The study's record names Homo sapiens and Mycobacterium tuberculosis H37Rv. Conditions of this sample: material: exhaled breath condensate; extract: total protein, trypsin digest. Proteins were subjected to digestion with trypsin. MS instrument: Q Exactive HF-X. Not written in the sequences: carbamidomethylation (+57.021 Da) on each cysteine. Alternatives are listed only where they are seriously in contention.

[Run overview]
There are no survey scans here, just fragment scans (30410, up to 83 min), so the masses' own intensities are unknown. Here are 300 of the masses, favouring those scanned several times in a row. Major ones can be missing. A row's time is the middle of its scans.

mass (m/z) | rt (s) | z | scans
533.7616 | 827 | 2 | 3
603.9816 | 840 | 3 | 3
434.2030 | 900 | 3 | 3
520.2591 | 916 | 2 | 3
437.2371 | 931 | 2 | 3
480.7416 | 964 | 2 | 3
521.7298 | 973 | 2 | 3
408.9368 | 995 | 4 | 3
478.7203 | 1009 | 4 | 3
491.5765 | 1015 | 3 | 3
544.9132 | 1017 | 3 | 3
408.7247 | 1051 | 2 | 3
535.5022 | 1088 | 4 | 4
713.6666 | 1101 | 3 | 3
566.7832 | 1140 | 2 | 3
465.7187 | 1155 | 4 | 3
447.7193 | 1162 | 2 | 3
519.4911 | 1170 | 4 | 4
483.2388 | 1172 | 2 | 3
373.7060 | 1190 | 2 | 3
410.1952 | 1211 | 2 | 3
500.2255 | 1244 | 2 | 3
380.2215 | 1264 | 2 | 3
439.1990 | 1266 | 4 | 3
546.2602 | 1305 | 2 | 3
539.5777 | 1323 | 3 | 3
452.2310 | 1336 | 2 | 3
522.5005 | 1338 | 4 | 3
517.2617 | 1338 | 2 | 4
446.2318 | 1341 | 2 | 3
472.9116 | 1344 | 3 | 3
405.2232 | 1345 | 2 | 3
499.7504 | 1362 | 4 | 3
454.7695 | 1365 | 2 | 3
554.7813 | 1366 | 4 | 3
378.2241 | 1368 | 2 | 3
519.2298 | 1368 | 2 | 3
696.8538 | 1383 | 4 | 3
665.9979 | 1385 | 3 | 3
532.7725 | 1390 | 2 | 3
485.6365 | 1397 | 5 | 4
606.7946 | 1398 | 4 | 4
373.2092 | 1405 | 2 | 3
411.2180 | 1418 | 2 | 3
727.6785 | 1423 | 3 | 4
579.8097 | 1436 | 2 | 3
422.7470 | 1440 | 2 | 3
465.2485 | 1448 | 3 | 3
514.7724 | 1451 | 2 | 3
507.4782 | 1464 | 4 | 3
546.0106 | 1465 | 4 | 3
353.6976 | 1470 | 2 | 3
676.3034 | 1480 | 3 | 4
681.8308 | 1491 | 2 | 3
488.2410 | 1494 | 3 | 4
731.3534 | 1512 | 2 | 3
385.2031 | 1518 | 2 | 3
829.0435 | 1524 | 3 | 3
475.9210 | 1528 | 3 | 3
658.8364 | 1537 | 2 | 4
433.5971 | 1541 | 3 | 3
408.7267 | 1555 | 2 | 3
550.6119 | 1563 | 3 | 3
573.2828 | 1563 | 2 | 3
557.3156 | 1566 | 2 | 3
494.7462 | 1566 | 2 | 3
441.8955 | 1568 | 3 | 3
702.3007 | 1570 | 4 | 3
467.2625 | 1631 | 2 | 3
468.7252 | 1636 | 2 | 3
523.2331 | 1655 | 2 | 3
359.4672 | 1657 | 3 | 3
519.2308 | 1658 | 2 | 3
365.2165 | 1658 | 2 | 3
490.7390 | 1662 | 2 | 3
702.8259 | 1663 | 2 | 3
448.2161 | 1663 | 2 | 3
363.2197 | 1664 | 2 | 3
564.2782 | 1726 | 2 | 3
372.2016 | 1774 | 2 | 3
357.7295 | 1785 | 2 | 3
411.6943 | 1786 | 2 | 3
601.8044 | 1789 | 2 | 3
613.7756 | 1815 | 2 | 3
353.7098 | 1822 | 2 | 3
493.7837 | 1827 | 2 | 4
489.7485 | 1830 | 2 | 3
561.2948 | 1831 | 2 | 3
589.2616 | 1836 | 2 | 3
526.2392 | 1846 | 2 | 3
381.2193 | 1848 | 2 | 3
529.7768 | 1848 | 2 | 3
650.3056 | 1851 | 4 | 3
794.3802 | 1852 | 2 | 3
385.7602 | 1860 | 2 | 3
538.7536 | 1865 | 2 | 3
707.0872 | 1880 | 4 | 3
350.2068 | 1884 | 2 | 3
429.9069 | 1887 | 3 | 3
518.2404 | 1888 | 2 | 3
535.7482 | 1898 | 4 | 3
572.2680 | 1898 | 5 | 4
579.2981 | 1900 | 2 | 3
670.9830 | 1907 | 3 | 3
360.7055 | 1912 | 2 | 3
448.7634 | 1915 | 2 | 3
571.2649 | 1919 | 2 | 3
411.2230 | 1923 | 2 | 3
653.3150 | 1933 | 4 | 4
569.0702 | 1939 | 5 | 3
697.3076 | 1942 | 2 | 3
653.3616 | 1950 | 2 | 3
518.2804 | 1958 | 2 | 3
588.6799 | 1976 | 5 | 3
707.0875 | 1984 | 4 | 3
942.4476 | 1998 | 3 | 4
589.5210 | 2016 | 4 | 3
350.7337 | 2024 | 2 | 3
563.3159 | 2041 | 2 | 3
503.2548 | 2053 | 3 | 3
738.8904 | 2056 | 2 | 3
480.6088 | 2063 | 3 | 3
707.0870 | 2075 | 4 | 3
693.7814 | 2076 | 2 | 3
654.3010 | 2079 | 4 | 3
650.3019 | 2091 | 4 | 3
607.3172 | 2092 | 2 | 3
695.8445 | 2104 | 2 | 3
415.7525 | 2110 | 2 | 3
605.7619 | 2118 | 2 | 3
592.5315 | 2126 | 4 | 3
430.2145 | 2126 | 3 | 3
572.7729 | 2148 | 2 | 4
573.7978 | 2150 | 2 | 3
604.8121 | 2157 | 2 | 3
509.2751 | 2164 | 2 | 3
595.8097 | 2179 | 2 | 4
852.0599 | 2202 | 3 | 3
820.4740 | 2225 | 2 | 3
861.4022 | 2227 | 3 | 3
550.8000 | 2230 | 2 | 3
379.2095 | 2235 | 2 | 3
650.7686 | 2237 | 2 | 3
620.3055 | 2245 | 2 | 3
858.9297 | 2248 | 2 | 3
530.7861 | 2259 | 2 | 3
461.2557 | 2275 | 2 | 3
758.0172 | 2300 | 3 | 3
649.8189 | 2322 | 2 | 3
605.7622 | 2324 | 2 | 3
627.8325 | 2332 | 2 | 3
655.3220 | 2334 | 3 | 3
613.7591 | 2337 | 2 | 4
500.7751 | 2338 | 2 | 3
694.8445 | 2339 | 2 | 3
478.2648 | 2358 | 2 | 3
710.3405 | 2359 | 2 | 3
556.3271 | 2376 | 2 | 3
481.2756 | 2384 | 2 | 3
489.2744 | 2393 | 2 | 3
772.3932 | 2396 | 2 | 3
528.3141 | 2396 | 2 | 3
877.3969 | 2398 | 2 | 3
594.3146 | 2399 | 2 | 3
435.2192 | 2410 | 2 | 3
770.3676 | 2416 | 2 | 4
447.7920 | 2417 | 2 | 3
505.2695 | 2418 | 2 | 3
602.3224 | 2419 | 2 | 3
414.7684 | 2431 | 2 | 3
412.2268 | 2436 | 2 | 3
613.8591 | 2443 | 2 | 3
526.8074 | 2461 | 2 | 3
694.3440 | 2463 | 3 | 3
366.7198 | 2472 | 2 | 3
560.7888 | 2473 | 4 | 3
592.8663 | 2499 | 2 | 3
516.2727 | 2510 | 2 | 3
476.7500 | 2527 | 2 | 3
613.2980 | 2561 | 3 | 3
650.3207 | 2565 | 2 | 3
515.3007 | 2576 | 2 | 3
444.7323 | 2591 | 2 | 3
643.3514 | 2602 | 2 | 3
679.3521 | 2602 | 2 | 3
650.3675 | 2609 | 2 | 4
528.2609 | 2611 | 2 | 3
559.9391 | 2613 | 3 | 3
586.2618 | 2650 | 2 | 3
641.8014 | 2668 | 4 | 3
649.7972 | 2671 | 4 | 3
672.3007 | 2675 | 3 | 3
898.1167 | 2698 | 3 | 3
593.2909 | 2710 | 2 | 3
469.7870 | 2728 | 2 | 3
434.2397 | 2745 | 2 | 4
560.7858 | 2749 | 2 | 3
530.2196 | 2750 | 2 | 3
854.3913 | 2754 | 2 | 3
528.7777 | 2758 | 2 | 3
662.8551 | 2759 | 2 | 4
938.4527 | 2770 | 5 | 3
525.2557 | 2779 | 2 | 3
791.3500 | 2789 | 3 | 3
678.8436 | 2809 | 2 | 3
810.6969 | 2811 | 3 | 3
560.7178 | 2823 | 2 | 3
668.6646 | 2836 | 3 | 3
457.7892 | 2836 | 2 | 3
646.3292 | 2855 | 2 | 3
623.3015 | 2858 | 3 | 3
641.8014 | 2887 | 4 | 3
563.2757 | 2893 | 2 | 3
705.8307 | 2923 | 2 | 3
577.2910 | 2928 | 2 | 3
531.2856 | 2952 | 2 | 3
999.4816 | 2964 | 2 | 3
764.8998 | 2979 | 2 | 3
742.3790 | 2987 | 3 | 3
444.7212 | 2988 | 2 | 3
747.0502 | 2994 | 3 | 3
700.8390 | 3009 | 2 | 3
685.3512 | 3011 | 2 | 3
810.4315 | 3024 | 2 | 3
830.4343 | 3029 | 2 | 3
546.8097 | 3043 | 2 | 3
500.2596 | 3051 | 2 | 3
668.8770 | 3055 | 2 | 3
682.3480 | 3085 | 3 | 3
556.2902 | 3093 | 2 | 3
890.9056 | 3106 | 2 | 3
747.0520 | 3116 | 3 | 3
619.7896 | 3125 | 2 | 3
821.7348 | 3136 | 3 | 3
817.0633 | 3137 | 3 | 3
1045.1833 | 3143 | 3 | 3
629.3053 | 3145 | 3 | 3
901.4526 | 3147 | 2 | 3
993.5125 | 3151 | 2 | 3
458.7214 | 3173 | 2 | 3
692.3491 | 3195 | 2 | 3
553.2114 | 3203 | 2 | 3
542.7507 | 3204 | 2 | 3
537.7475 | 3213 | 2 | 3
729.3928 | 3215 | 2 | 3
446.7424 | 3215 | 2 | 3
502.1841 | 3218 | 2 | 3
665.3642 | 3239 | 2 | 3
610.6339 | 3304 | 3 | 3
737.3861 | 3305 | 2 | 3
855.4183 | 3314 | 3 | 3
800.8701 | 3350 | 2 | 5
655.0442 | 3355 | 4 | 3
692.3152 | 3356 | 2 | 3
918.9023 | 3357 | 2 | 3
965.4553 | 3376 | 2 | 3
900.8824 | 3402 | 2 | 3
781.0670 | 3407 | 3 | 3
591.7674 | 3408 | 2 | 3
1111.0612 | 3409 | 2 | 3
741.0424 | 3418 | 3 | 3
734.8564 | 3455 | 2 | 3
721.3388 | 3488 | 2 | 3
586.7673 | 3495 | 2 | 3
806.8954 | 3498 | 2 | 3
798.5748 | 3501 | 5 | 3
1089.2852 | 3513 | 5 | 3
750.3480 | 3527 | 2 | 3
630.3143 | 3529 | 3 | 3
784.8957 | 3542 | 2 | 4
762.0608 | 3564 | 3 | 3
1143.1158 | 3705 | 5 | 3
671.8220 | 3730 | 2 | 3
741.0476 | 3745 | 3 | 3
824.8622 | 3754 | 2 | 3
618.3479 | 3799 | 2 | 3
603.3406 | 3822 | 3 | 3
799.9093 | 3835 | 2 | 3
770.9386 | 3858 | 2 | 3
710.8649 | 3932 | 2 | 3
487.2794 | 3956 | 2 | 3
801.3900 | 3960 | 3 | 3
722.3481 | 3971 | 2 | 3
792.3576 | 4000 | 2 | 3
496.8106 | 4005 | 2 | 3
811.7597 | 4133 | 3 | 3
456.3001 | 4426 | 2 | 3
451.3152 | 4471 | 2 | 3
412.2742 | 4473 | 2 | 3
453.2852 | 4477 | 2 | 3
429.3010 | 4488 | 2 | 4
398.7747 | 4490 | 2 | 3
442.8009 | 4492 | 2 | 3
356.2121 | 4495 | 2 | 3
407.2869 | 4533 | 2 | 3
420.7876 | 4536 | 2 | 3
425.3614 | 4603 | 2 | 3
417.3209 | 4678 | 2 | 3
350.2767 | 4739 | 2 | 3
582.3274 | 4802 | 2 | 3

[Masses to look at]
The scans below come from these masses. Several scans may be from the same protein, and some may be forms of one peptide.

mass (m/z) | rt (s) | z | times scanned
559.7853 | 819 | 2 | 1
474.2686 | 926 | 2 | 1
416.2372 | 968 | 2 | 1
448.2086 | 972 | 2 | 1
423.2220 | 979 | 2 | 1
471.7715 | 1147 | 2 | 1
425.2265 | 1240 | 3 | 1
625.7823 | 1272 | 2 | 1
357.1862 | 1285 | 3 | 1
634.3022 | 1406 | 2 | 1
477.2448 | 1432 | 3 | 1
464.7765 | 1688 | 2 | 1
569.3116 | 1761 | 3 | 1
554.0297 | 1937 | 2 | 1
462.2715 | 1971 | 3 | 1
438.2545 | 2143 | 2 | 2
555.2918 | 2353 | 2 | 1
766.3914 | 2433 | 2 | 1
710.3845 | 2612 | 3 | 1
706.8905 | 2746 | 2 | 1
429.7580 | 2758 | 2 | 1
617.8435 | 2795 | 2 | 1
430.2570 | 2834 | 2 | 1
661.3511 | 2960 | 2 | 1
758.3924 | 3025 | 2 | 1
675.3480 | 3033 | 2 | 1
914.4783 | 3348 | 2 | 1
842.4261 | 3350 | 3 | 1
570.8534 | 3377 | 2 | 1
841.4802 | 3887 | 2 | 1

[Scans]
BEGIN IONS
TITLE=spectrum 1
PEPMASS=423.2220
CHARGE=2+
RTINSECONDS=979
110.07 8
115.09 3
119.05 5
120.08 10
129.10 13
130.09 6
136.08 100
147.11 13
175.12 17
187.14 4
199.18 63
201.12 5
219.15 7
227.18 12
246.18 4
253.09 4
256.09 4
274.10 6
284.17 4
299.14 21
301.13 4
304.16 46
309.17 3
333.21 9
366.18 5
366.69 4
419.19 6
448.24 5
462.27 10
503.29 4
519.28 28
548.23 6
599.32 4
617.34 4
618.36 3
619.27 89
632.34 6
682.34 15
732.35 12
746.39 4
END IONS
Leading candidate: LIAEDER 99%
Peak assignments: y1 (175.12), a2 (199.18), b2 (227.18), y5-H2O²⁺ (301.13), y2 (304.16), y6²⁺ (366.69), y3 (419.19), y4 (548.23), y5 (619.27), y6 (732.35)

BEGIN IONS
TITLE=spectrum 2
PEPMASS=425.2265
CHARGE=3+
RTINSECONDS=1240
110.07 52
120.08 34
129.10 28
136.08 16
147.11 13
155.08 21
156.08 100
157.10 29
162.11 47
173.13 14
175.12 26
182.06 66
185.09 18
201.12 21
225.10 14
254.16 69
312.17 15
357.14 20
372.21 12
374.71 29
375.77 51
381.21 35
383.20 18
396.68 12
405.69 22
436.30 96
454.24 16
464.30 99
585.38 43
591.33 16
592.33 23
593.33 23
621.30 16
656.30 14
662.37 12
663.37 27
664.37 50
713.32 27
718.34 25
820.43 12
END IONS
Leading candidate: RPPIPGSDAAGVH 99%
Peak assignments: imm. H (110.07), y1 (156.08), b2 (254.16), y3 (312.17), int. PGSD (357.14), y4 (383.20), y9-H2O²⁺ (396.68), y9²⁺ (405.69), a4 (436.30), y5 (454.24), b4 (464.30), y7 (656.30), y8 (713.32), b8 (820.43)

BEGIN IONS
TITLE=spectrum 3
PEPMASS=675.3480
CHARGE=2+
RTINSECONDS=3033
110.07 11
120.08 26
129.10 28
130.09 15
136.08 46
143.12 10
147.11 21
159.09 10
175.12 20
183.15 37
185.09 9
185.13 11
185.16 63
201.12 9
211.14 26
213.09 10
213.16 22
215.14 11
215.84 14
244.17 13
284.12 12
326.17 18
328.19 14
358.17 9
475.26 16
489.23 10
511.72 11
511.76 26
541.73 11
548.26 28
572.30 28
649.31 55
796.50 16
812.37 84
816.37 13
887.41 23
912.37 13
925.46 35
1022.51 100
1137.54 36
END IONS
Leading candidate: VLDPLYTAMGNR 99%
Peak assignments: imm. Y (136.08), y1 (175.12), int. PL-CO (183.15), int. DP-CO (185.09), a2 (185.16), int. PL (211.14), int. DP (213.09), b2 (213.16), int. LDP (326.17), b3 (328.19), int. PLYT (475.26), int. DPLY (489.23), y9²⁺ (511.76), y5 (548.26), y6 (649.31), y7 (812.37), y8 (925.46), y9 (1022.51), y10 (1137.54)

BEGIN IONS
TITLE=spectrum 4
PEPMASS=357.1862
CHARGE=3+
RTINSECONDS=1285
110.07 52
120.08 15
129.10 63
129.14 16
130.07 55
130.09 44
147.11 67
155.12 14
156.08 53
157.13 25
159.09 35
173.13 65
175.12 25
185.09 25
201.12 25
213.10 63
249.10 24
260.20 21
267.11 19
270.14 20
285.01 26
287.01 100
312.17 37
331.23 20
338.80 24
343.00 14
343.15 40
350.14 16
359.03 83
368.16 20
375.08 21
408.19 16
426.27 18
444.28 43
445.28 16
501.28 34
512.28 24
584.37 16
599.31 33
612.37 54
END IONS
Leading candidate: TEHWANALK 99%
Peak assignments: imm. H (110.07), y1-H2O (129.10), y1-NH3 (130.09), y1 (147.11), imm. W (159.09), y2 (260.20), y3 (331.23), b3-H2O (350.14), b3 (368.16), y4 (445.28)

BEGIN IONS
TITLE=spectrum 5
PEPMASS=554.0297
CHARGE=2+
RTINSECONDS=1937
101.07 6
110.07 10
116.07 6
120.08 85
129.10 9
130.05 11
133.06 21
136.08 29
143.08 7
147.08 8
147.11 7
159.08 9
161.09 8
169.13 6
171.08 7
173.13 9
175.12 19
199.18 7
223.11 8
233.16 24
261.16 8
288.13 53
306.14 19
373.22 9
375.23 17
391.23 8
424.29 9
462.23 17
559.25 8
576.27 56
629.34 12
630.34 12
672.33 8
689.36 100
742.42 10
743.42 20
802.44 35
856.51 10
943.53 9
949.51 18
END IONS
Leading candidate: not identified
Part of the spectrum fits: GTFIINGTER/2 at m/z 554.29, with b2 (159.08), y1 (175.12), b3 (306.14), y4 (462.23), y5 (576.27), y6 (689.36), y7 (802.44), y8 (949.51)

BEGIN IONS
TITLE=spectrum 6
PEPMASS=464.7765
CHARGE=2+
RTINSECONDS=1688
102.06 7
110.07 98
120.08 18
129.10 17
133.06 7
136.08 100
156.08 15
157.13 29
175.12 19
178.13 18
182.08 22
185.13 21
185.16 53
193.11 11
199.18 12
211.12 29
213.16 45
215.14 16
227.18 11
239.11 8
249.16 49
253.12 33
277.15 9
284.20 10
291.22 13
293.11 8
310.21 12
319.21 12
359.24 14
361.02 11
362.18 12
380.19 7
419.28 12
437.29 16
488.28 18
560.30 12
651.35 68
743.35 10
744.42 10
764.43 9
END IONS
Leading candidate: LAALGEAVGK 40%
Peak assignments: imm. E (102.06), y1-H2O (129.10), a2 (157.13), b2 (185.13), y6 (560.30), y8 (744.42), b9-H2O (764.43)

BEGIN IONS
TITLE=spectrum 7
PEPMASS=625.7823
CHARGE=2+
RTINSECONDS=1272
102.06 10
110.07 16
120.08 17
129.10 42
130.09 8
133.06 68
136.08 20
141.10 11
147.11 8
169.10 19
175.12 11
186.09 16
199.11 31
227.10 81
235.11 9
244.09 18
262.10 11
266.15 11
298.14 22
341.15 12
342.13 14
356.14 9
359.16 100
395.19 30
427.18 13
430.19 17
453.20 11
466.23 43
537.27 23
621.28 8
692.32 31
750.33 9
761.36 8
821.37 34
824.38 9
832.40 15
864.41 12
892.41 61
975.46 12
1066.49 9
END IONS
Leading candidate: APEEPPAEAPEN 99%
Peak assignments: imm. E (102.06), y1 (133.06), a2 (141.10), b2 (169.10), int. PE-CO (199.11), int. PE (227.10), y2-H2O (244.09), y2 (262.10), int. PPA (266.15), b3 (298.14), y3-H2O (341.15), y3-NH3 (342.13), int. PEE (356.14), y3 (359.16), int. EPPA (395.19), b4 (427.18), y4 (430.19), int. PEEP (453.20), int. PPAEA (466.23), b6 (621.28), b7 (692.32), b8 (821.37), y8 (824.38), a9 (864.41), b9 (892.41)

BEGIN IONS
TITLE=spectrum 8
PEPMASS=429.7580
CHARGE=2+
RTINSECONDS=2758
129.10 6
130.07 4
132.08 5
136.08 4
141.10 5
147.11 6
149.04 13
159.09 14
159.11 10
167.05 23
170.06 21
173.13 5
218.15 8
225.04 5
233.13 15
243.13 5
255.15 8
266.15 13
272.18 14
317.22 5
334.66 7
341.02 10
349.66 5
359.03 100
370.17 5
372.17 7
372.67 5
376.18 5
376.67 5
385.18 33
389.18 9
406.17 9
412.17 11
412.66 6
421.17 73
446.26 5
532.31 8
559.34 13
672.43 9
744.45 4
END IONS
Leading candidate: WILEVAK 90%
Peak assignments: y1-H2O (129.10), y1 (147.11), imm. W (159.09), y2 (218.15), a2 (272.18), y3 (317.22), y4 (446.26), y5 (559.34), y6 (672.43)

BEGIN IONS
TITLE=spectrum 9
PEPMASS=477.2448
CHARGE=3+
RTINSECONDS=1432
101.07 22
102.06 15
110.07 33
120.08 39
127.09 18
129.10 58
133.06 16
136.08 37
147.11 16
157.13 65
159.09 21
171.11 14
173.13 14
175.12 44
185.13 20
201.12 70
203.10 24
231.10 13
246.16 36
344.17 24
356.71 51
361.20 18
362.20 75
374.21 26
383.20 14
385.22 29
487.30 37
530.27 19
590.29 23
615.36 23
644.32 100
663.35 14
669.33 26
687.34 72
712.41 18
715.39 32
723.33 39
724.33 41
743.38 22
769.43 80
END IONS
Leading candidate: RPEFNVPTQDAR 99%
Peak assignments: imm. Q (101.07), imm. E (102.06), imm. F (120.08), y1 (175.12), y2 (246.16), y6²⁺ (344.17), b3 (383.20), b4 (530.27), y5 (590.29), b5 (644.32), y6-H2O (669.33), y6 (687.34), a6 (715.39), b6 (743.38)
Probable second peptide in the scan: ALGPQLAQR/2 at m/z 477.28, with b2 (185.13), y3 (374.21), y4 (487.30), y5 (615.36), y6 (712.41), y7 (769.43)

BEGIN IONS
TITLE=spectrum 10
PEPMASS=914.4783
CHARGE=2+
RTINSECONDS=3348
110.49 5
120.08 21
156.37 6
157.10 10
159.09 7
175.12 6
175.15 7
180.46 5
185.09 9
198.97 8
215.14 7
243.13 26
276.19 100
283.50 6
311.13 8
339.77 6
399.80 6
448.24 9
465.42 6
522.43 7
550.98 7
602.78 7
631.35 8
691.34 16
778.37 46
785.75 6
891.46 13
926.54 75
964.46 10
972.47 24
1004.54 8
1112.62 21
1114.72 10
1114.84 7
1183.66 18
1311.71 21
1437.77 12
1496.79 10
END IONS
Leading candidate: SPFGQGAAWPVVQTVQR 99%
Peak assignments: imm. F (120.08), a2 (157.10), imm. W (159.09), y1 (175.12), b2 (185.09), y5 (631.35), y8 (926.54), y9 (1112.62), y10 (1183.66), y12 (1311.71), y14 (1496.79)

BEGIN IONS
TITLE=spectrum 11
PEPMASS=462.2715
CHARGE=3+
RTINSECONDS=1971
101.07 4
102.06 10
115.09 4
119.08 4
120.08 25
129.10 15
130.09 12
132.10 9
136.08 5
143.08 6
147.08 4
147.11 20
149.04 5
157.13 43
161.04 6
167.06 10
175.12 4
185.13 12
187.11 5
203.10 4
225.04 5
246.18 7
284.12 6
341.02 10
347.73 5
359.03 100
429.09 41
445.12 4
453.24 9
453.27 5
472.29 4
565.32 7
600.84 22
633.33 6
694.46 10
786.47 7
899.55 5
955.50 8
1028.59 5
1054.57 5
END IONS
Leading candidate: AIATEIGRPVMVK 99%
Peak assignments: imm. E (102.06), y1-H2O (129.10), y1-NH3 (130.09), y1 (147.11), a2 (157.13), b2 (185.13), y2 (246.18), y10²⁺ (565.32), y11²⁺ (600.84), y7 (786.47), y8 (899.55), y9 (1028.59)

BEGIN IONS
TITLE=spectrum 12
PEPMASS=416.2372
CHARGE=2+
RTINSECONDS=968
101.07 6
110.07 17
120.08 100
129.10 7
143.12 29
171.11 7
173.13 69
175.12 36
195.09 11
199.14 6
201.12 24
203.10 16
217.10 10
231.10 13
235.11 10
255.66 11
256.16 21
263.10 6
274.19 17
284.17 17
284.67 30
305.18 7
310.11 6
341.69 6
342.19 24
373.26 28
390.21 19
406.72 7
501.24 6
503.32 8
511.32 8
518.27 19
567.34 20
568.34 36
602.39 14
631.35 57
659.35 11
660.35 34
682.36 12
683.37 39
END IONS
Leading candidate: TVLQTGGR 98%
Peak assignments: imm. Q (101.07), a2 (173.13), y1 (175.12), b2 (201.12), y4 (390.21), y5-NH3 (501.24), y5 (518.27), y6 (631.35)

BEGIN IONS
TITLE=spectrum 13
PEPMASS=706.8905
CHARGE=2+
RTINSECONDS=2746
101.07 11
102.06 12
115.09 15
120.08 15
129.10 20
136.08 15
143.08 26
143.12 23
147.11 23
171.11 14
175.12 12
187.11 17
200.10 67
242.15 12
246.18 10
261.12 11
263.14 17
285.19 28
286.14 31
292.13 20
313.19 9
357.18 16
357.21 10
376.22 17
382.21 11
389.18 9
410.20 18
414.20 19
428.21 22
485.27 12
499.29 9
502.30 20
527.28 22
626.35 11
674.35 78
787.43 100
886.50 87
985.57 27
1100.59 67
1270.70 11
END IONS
Leading candidate: AAGLDVVLGDQQVK 99%
Peak assignments: imm. Q (101.07), a2 (115.09), y1-H2O (129.10), b2 (143.08), int. GL-CO (143.12), y1 (147.11), int. GL (171.11), b3 (200.10), int. AGL (242.15), y2 (246.18), a4 (285.19), int. GLD (286.14), b4 (313.19), int. AGLD (357.18), y3-NH3 (357.21), b5-H2O (410.20), int. LGDQ (414.20), b5 (428.21), y4-NH3 (485.27), a6 (499.29), y4 (502.30), b6 (527.28), b7 (626.35), y6 (674.35), y7 (787.43), y8 (886.50), y9 (985.57), y10 (1100.59), y12 (1270.70)

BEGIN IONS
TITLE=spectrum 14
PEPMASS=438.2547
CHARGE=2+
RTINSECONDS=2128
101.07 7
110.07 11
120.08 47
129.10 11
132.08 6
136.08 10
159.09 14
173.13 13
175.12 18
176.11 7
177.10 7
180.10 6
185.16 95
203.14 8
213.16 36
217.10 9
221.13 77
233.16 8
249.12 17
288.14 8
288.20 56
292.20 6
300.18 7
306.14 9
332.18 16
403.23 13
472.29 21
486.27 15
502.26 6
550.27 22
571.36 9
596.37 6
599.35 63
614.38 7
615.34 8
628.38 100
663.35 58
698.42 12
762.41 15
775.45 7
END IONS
Leading candidate: LVIM(+15.99)DLR 99%
Peak assignments: y1 (175.12), a2 (185.16), b2 (213.16), y2 (288.20), y5-CH4SO²⁺ (300.18), y5²⁺ (332.18), y3 (403.23), y4-CH4SO (486.27), y4 (550.27), y5-CH4SO (599.35), y5 (663.35), y6-CH4SO (698.42), y6 (762.41)
Probable second peptide in the scan: TFGVSPLR/2 at m/z 438.75, with b2 (249.12), b3 (306.14), y4 (472.29), y5 (571.36), y6 (628.38), y7 (775.45)

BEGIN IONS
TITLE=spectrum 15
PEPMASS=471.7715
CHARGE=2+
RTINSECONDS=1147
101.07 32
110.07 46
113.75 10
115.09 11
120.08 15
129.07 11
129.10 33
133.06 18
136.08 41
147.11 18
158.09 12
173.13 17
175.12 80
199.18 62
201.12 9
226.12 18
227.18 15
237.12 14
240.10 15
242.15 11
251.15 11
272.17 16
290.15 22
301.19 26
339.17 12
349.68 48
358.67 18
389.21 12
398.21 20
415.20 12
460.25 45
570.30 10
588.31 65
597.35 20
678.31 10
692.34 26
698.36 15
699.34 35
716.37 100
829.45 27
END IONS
Leading candidate: ILQQAVDR 98%
Peak assignments: imm. Q (101.07), y1-NH3 (158.09), y1 (175.12), a2 (199.18), b2 (227.18), int. LQ (242.15), y2 (290.15), y6-H2O²⁺ (349.68), y3 (389.21), y4 (460.25), y5-H2O (570.30), y5 (588.31), y6-H2O (698.36), y6-NH3 (699.34), y6 (716.37), y7 (829.45)

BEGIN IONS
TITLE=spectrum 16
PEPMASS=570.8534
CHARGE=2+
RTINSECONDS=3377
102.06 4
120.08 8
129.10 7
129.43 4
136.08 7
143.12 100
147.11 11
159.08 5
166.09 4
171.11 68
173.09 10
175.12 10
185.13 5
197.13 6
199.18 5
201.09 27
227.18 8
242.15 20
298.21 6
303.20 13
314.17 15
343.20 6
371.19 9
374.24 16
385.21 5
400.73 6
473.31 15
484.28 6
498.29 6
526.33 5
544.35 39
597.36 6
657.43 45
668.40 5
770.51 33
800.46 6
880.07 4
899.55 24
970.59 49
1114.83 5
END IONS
Leading candidate: AVAELLAVAGVK 99%
Peak assignments: imm. E (102.06), y1-H2O (129.10), a2 (143.12), y1 (147.11), b2 (171.11), int. AE-CO (173.09), int. LA (185.13), int. LL-CO (199.18), int. AE (201.09), int. LL (227.18), b3 (242.15), int. LLA (298.21), y3 (303.20), int. AEL (314.17), a4 (343.20), b4 (371.19), y4 (374.24), y5 (473.31), b5 (484.28), y11-H2O²⁺ (526.33), y6 (544.35), b6 (597.36), y7 (657.43), b7 (668.40), y8 (770.51), y9 (899.55), y10 (970.59)

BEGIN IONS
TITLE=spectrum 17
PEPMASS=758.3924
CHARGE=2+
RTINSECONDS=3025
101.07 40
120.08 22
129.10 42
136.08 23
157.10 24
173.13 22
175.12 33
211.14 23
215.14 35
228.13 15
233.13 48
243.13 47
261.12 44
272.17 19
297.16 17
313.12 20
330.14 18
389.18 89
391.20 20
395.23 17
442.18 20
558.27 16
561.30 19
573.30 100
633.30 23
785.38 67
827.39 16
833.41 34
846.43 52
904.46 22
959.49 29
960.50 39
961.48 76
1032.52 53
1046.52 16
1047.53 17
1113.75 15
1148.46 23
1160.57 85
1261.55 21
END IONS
Leading candidate: ELIGAAGASLTEMPR 99%
Peak assignments: y1 (175.12), a2 (215.14), b2 (243.13), y2 (272.17), b4-H2O (395.23), y5 (633.30), y7 (833.41), y8 (904.46), y9 (961.48), y10 (1032.52), y12 (1160.57)
Probable second peptide in the scan: GFQSIHESDM(+15.99)LLLPDPETAR/3 at m/z 758.03, with y5 (573.30), y7 (785.38), b10 (1148.46), b11 (1261.55)

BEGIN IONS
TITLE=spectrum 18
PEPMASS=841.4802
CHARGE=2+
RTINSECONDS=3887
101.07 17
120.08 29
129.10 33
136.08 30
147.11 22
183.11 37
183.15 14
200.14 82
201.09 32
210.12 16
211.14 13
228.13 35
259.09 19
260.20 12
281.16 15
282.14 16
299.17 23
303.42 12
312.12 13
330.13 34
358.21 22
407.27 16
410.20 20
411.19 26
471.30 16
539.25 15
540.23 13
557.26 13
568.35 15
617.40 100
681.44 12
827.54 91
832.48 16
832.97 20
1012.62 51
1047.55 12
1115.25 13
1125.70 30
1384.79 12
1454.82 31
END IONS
Leading candidate: QVAEELGQPLPLFIK 99%
Peak assignments: a1 (101.07), imm. F (120.08), y1-H2O (129.10), y1 (147.11), int. PL-CO (183.15), a2 (200.14), int. AE (201.09), b2-H2O (210.12), int. PL (211.14), b2 (228.13), int. EE (259.09), y2 (260.20), b3-H2O (281.16), b3-NH3 (282.14), b3 (299.17), int. AEE-H2O (312.12), int. AEE (330.13), int. PLF (358.21), y3 (407.27), b4-H2O (410.20), b4-NH3 (411.19), int. LPLF (471.30), b5-H2O (539.25), b5-NH3 (540.23), b5 (557.26), int. PLPLF (568.35), y5 (617.40), int. PLPLFI (681.44), y7 (827.54), p-H2O²⁺ (832.48), p-NH3²⁺ (832.97), y9 (1012.62), b10-H2O (1047.55), y10 (1125.70), y13 (1454.82)

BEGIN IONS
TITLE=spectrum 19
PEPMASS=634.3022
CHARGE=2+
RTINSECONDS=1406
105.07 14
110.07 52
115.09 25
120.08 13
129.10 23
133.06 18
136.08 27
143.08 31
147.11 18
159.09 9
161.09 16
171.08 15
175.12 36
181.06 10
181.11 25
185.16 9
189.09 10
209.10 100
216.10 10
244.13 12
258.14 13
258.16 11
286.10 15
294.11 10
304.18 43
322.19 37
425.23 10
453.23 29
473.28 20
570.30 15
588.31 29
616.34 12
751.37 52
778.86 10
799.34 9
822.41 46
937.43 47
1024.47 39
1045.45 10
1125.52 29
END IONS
Leading candidate: AATSDAYDNALR 99%
Peak assignments: a2 (115.09), imm. Y (136.08), b2 (143.08), int. TS-CO (161.09), int. TS-H2O (171.08), y1 (175.12), int. TS (189.09), b3 (244.13), y4 (473.28), y5-H2O (570.30), y5 (588.31), y6 (751.37), y7 (822.41), y8 (937.43), y9 (1024.47), y10 (1125.52)

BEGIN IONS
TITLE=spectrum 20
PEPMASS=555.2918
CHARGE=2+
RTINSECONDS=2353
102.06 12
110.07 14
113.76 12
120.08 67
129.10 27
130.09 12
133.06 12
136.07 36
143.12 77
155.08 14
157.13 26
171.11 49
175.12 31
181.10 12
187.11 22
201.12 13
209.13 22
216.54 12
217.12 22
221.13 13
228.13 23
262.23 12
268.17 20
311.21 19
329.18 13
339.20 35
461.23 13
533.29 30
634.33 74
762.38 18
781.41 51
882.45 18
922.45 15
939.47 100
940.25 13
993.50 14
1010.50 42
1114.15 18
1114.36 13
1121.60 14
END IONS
Leading candidate: VAGTFTGMGLR 99%
Peak assignments: imm. F (120.08), a2 (143.12), b2 (171.11), y1 (175.12), b3 (228.13), b4 (329.18), y9-H2O²⁺ (461.23), y5 (533.29), b7 (634.33), y7 (781.41), y8 (882.45), y9-NH3 (922.45), y9 (939.47), y10-NH3 (993.50), y10 (1010.50)

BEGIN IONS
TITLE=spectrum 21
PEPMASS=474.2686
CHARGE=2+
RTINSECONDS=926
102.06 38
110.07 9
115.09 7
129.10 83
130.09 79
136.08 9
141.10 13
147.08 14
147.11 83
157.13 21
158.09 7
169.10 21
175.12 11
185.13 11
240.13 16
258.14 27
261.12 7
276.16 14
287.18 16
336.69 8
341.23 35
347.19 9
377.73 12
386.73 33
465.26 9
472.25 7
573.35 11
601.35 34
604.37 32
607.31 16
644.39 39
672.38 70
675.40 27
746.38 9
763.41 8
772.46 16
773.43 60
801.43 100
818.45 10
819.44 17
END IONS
Leading candidate: ALRPYAEK 99%
Peak assignments: imm. E (102.06), y1-H2O (129.10), y1-NH3 (130.09), imm. Y (136.08), y1 (147.11), a2 (157.13), b2 (185.13), y2-H2O (258.14), int. PY (261.12), y2 (276.16), b6²⁺ (336.69), b3 (341.23), y3 (347.19), p-H2O²⁺ (465.26), a5 (573.35), b5 (601.35), y5 (607.31), a6 (644.39), b6 (672.38), y6-NH3 (746.38), y6 (763.41), a7 (773.43), b7 (801.43)

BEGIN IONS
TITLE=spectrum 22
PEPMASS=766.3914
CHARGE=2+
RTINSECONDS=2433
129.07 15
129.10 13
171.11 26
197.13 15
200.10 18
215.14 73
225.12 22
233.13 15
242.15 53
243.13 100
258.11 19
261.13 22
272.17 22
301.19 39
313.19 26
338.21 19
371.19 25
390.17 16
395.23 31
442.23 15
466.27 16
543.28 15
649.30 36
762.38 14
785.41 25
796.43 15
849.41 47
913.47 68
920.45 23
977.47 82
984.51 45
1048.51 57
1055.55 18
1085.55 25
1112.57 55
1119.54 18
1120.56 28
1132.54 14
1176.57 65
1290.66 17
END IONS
Against scan 17, this peptide measures about 16.00 Da heavier. Shared peaks include scan 17's b2 and y2. Shifted by that mass: that scan's y5 to 649.30, y7 to 849.41, y8 to 920.45, y9 to 977.47, y10 to 1048.51.
Leading candidate: ELIGAAGASLTEM(+15.99)PR 99%
Peak assignments: int. GA (129.07), int. IG (171.11), int. GAA (200.10), a2 (215.14), b2-H2O (225.12), int. IGA (242.15), b2 (243.13), y2 (272.17), int. IGAA (313.19), b3-H2O (338.21), b4-H2O (395.23), b5-H2O (466.27), y5 (649.30), y6 (762.38), y7-CH4SO (785.41), y7 (849.41), y9-CH4SO (913.47), y8 (920.45), y9 (977.47), y10-CH4SO (984.51), y10 (1048.51), y11-CH4SO (1055.55), y12-CH4SO (1112.57), y11 (1119.54), y12 (1176.57)

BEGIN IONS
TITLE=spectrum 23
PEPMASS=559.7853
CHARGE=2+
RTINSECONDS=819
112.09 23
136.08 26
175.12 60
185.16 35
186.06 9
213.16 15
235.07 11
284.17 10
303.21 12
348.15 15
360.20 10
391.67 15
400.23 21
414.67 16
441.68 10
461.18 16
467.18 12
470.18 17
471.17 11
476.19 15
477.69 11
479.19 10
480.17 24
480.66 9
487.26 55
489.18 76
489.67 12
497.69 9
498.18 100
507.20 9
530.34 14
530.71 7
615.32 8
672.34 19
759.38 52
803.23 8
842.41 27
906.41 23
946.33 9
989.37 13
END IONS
Leading candidate: LVM(+15.99)SGQPASGR 99%
Peak assignments: imm. R-NH3 (112.09), y1 (175.12), a2 (185.16), b2 (213.16), b3 (360.20), y5 (487.26), y6 (615.32), y7 (672.34), y8 (759.38), y9-CH4SO (842.41), y9 (906.41)

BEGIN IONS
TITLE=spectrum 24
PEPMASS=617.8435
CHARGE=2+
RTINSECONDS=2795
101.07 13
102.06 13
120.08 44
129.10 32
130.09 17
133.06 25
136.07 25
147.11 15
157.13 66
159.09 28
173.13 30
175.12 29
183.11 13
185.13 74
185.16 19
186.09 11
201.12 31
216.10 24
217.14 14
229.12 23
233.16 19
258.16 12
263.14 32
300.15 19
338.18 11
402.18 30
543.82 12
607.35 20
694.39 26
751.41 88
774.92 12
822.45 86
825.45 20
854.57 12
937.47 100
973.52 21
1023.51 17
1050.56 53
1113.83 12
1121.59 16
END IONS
Leading candidate: LALDAGSGVLYR 99%
Peak assignments: imm. Y (136.07), a2 (157.13), y1 (175.12), b2 (185.13), int. LD-CO (201.12), int. AGS (216.10), int. LD (229.12), int. ALD (300.15), y2 (338.18), y5 (607.35), y6 (694.39), y7 (751.41), y8 (822.45), y9 (937.47), y10 (1050.56), y11 (1121.59)

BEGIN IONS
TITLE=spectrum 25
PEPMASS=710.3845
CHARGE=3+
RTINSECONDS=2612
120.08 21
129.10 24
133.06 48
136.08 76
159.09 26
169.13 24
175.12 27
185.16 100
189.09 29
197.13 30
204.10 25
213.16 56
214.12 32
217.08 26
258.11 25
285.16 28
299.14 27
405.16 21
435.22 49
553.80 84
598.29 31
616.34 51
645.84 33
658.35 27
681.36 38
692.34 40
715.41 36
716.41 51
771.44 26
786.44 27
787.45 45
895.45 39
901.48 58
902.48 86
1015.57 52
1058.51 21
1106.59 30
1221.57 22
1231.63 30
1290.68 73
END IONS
Leading candidate: LVADGVNVAPSPQALVHAQDK 90%
Peak assignments: y1-H2O (129.10), a2 (185.16), b2 (213.16), int. NVA (285.16), y10²⁺ (553.80), y5 (598.29), y12²⁺ (645.84), y13²⁺ (681.36), y10 (1106.59), b13-NH3 (1231.63), y12 (1290.68)

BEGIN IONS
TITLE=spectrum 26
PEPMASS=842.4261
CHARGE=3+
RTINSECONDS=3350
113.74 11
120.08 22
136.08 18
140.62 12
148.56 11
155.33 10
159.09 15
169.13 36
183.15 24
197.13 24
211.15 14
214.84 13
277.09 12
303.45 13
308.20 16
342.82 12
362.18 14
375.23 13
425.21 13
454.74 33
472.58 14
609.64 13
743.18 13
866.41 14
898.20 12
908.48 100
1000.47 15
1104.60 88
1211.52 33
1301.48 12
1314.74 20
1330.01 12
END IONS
Leading candidate: HELPLEM(+15.99)ESEPLPVPTTAIYSR 60%
Peak assignments: imm. Y (136.08), int. PV-CO (169.13), int. LP-CO (183.15), int. PV (197.13), int. LP (211.15), int. EM(+15.99) (277.09), int. PLP (308.20), b3-H2O (362.18), y3 (425.21), y8²⁺ (454.74), b7 (866.41), y8 (908.48), y10 (1104.60), b10 (1211.52), y12 (1314.74)

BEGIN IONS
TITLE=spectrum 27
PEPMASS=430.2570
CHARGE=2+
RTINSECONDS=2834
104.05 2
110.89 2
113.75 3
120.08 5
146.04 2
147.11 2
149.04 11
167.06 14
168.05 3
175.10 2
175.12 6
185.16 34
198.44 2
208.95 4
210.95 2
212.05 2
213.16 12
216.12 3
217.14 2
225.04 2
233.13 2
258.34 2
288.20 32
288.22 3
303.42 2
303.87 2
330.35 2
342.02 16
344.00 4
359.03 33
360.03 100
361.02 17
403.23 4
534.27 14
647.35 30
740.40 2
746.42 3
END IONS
Against scan 14, the neutral mass is about 16.00 Da lighter. Shared peaks include scan 14's b2, y1, y2 and y3. Shifted by that mass: scan 14's y4 to 534.27, y5 to 647.35, y6 to 746.42.
Leading candidate: LVIMDLR 99%
Peak assignments: imm. M (104.05), y1 (175.12), a2 (185.16), b2 (213.16), y2 (288.20), y3 (403.23), y4 (534.27), y5 (647.35), y6 (746.42)

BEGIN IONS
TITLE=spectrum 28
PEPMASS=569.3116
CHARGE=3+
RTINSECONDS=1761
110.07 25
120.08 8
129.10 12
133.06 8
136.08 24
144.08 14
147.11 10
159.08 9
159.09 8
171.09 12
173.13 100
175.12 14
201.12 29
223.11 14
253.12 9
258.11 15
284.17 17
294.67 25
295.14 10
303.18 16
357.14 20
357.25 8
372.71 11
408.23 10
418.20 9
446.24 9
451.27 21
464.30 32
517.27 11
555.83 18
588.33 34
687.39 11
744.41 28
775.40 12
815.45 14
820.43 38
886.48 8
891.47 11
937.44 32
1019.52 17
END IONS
Relative to scan 2, the neutral mass is about 432.26 Da heavier. Shared peaks include that scan's b4 and b8. Moved by the same mass: that scan's y1 to 588.33 (y4 here), y3 to 744.41 (y6 here), y4 to 815.45 (y7 here), y5 to 886.48 (y8 here).
Leading candidate: RPPIPGSDAAGVHYLR 99%
Peak assignments: imm. H (110.07), imm. Y (136.08), y1 (175.12), int. DAA (258.11), y4²⁺ (294.67), int. PGSD (357.14), y6²⁺ (372.71), y7²⁺ (408.23), b9²⁺ (446.24), y3 (451.27), b4 (464.30), y15³⁺ (517.27), y4 (588.33), y5 (687.39), y6 (744.41), y7 (815.45), b8 (820.43), y8 (886.48), b9 (891.47), b11 (1019.52)

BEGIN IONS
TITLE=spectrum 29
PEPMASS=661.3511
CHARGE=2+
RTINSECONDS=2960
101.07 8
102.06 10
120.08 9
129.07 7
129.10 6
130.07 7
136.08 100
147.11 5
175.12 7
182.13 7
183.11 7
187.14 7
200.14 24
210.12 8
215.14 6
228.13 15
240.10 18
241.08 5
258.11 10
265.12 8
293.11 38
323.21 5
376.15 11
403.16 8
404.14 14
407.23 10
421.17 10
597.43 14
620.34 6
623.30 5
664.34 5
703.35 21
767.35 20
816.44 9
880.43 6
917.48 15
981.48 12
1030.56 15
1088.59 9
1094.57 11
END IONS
Leading candidate: QVITLGSPFGM(+15.99)R 99%
Peak assignments: a1 (101.07), imm. F (120.08), y1 (175.12), a2 (200.14), b2-H2O (210.12), b2 (228.13), b3-H2O (323.21), y5 (623.30), y7-CH4SO (703.35), y7 (767.35), y8-CH4SO (816.44), y8 (880.43), y9-CH4SO (917.48), y9 (981.48), y10-CH4SO (1030.56), y10 (1094.57)

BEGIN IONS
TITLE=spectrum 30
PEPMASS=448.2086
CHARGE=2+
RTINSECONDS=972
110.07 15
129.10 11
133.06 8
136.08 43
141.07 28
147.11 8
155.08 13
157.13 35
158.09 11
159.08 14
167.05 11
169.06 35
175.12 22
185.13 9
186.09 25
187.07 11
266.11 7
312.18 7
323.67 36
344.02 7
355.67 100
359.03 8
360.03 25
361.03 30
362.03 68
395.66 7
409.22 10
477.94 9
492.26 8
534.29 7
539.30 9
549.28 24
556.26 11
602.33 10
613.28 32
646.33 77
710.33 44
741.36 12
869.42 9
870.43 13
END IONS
Leading candidate: ANPGM(+15.99)FSR 99%
Peak assignments: a2 (158.09), b2-NH3 (169.06), y1 (175.12), b2 (186.09), b3-NH3 (266.11), y6-CH4SO²⁺ (323.67), y6²⁺ (355.67), y3 (409.22), y4-CH4SO (492.26), y5-CH4SO (549.28), y4 (556.26), y5 (613.28), y6-CH4SO (646.33), y6 (710.33)

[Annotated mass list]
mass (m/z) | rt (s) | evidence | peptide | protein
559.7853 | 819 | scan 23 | LVM(+15.99)SGQPASGR | 4Fe-4S dicluster domain-containing protein (A0ABD4PVY1)
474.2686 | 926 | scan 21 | ALRPYAEK | rplQ
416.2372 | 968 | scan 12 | TVLQTGGR | Acyl-CoA dehydrogenase fadE16 (A0A654T4K6)
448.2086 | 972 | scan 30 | ANPGM(+15.99)FSR | frr
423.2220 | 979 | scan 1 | LIAEDER | Rv1220c
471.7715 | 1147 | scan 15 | ILQQAVDR | Rv1556
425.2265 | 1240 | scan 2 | RPPIPGSDAAGVH | Probable reductase (P95146)
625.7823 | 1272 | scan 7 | APEEPPAEAPEN | rplQ
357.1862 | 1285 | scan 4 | TEHWANALK | Probable reductase (P95146)
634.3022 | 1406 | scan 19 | AATSDAYDNALR | Rv2466c
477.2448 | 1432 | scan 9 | RPEFNVPTQDAR | glfT2
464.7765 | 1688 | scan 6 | LAALGEAVGK (only a guess) | Probable reductase (P95146), if the peptide is right
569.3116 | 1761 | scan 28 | RPPIPGSDAAGVHYLR | Probable reductase (P95146)
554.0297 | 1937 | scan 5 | no label | -
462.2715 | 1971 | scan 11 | AIATEIGRPVMVK | sucC
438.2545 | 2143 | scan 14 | LVIM(+15.99)DLR | 4Fe-4S dicluster domain-containing protein (A0ABD4PVY1)
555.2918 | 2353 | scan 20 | VAGTFTGMGLR | Acyl-CoA dehydrogenase fadE16 (A0A654T4K6)
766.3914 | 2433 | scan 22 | ELIGAAGASLTEM(+15.99)PR | 4Fe-4S dicluster domain-containing protein (A0ABD4PVY1)
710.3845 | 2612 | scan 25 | LVADGVNVAPSPQALVHAQDK | purK
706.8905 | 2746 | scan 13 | AAGLDVVLGDQQVK | sucC
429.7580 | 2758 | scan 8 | WILEVAK | Rv2466c
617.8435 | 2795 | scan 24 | LALDAGSGVLYR | Rv2228c
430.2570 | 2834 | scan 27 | LVIMDLR | 4Fe-4S dicluster domain-containing protein (A0ABD4PVY1)
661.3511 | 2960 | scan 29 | QVITLGSPFGM(+15.99)R | Alpha/beta hydrolase (O05294)
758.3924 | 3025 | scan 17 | ELIGAAGASLTEMPR | 4Fe-4S dicluster domain-containing protein (A0ABD4PVY1)
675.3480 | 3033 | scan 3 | VLDPLYTAMGNR | Rv2466c
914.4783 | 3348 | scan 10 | SPFGQGAAWPVVQTVQR | purK
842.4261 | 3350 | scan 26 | HELPLEM(+15.99)ESEPLPVPTTAIYSR (uncertain) | Alpha/beta hydrolase (O05294), if the peptide is right
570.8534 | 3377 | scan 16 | AVAELLAVAGVK | 4Fe-4S dicluster domain-containing protein (A0ABD4PVY1)
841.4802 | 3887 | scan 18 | QVAEELGQPLPLFIK | glfT2

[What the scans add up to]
- Scans 2, 4 and 28: 3 peptides of Probable reductase (Rv1869c, P95146). These scans cover residues 116-131 and 295-303 of its 411 residues. Scan 6 may belong here too.
- Scans 3, 8 and 19: 3 peptides of Thioredoxin-like reductase Rv2466c (Rv2466c, O53193). These scans cover residues 28-34, 86-97 and 126-137 of its 207 residues.
- Scans 7 and 21: 2 peptides of Large ribosomal subunit protein bL17 (rplQ, P9WHD3). These scans cover residues 43-50 and 169-180 of its 180 residues.
- Scans 9 and 18: 2 peptides of Galactofuranosyltransferase GlfT2 (glfT2, O53585). These scans cover residues 355-369 and 543-554 of its 637 residues.
- Scans 10 and 25: 2 peptides of N5-carboxyaminoimidazole ribonucleotide synthase (purK, P9WHL9). These scans cover residues 97-117 and 210-226 of its 429 residues.
- Scans 11 and 13: 2 peptides of Succinate--CoA ligase [ADP-forming] subunit beta (sucC, P9WGC5). These scans cover residues 33-45 and 296-309 of its 387 residues.
- Scans 12 and 20: 2 peptides of Acyl-CoA dehydrogenase fadE16 (ERS007681_00198, A0A654T4K6). These scans cover residues 182-192 and 446-453 of its 649 residues.
- Scans 14, 16, 17, 22, 23 and 27: 4 peptides of 4Fe-4S dicluster domain-containing protein (J8J21_05470, A0ABD4PVY1). These scans cover residues 33-43, 318-324, 497-508 and 627-641 of its 882 residues.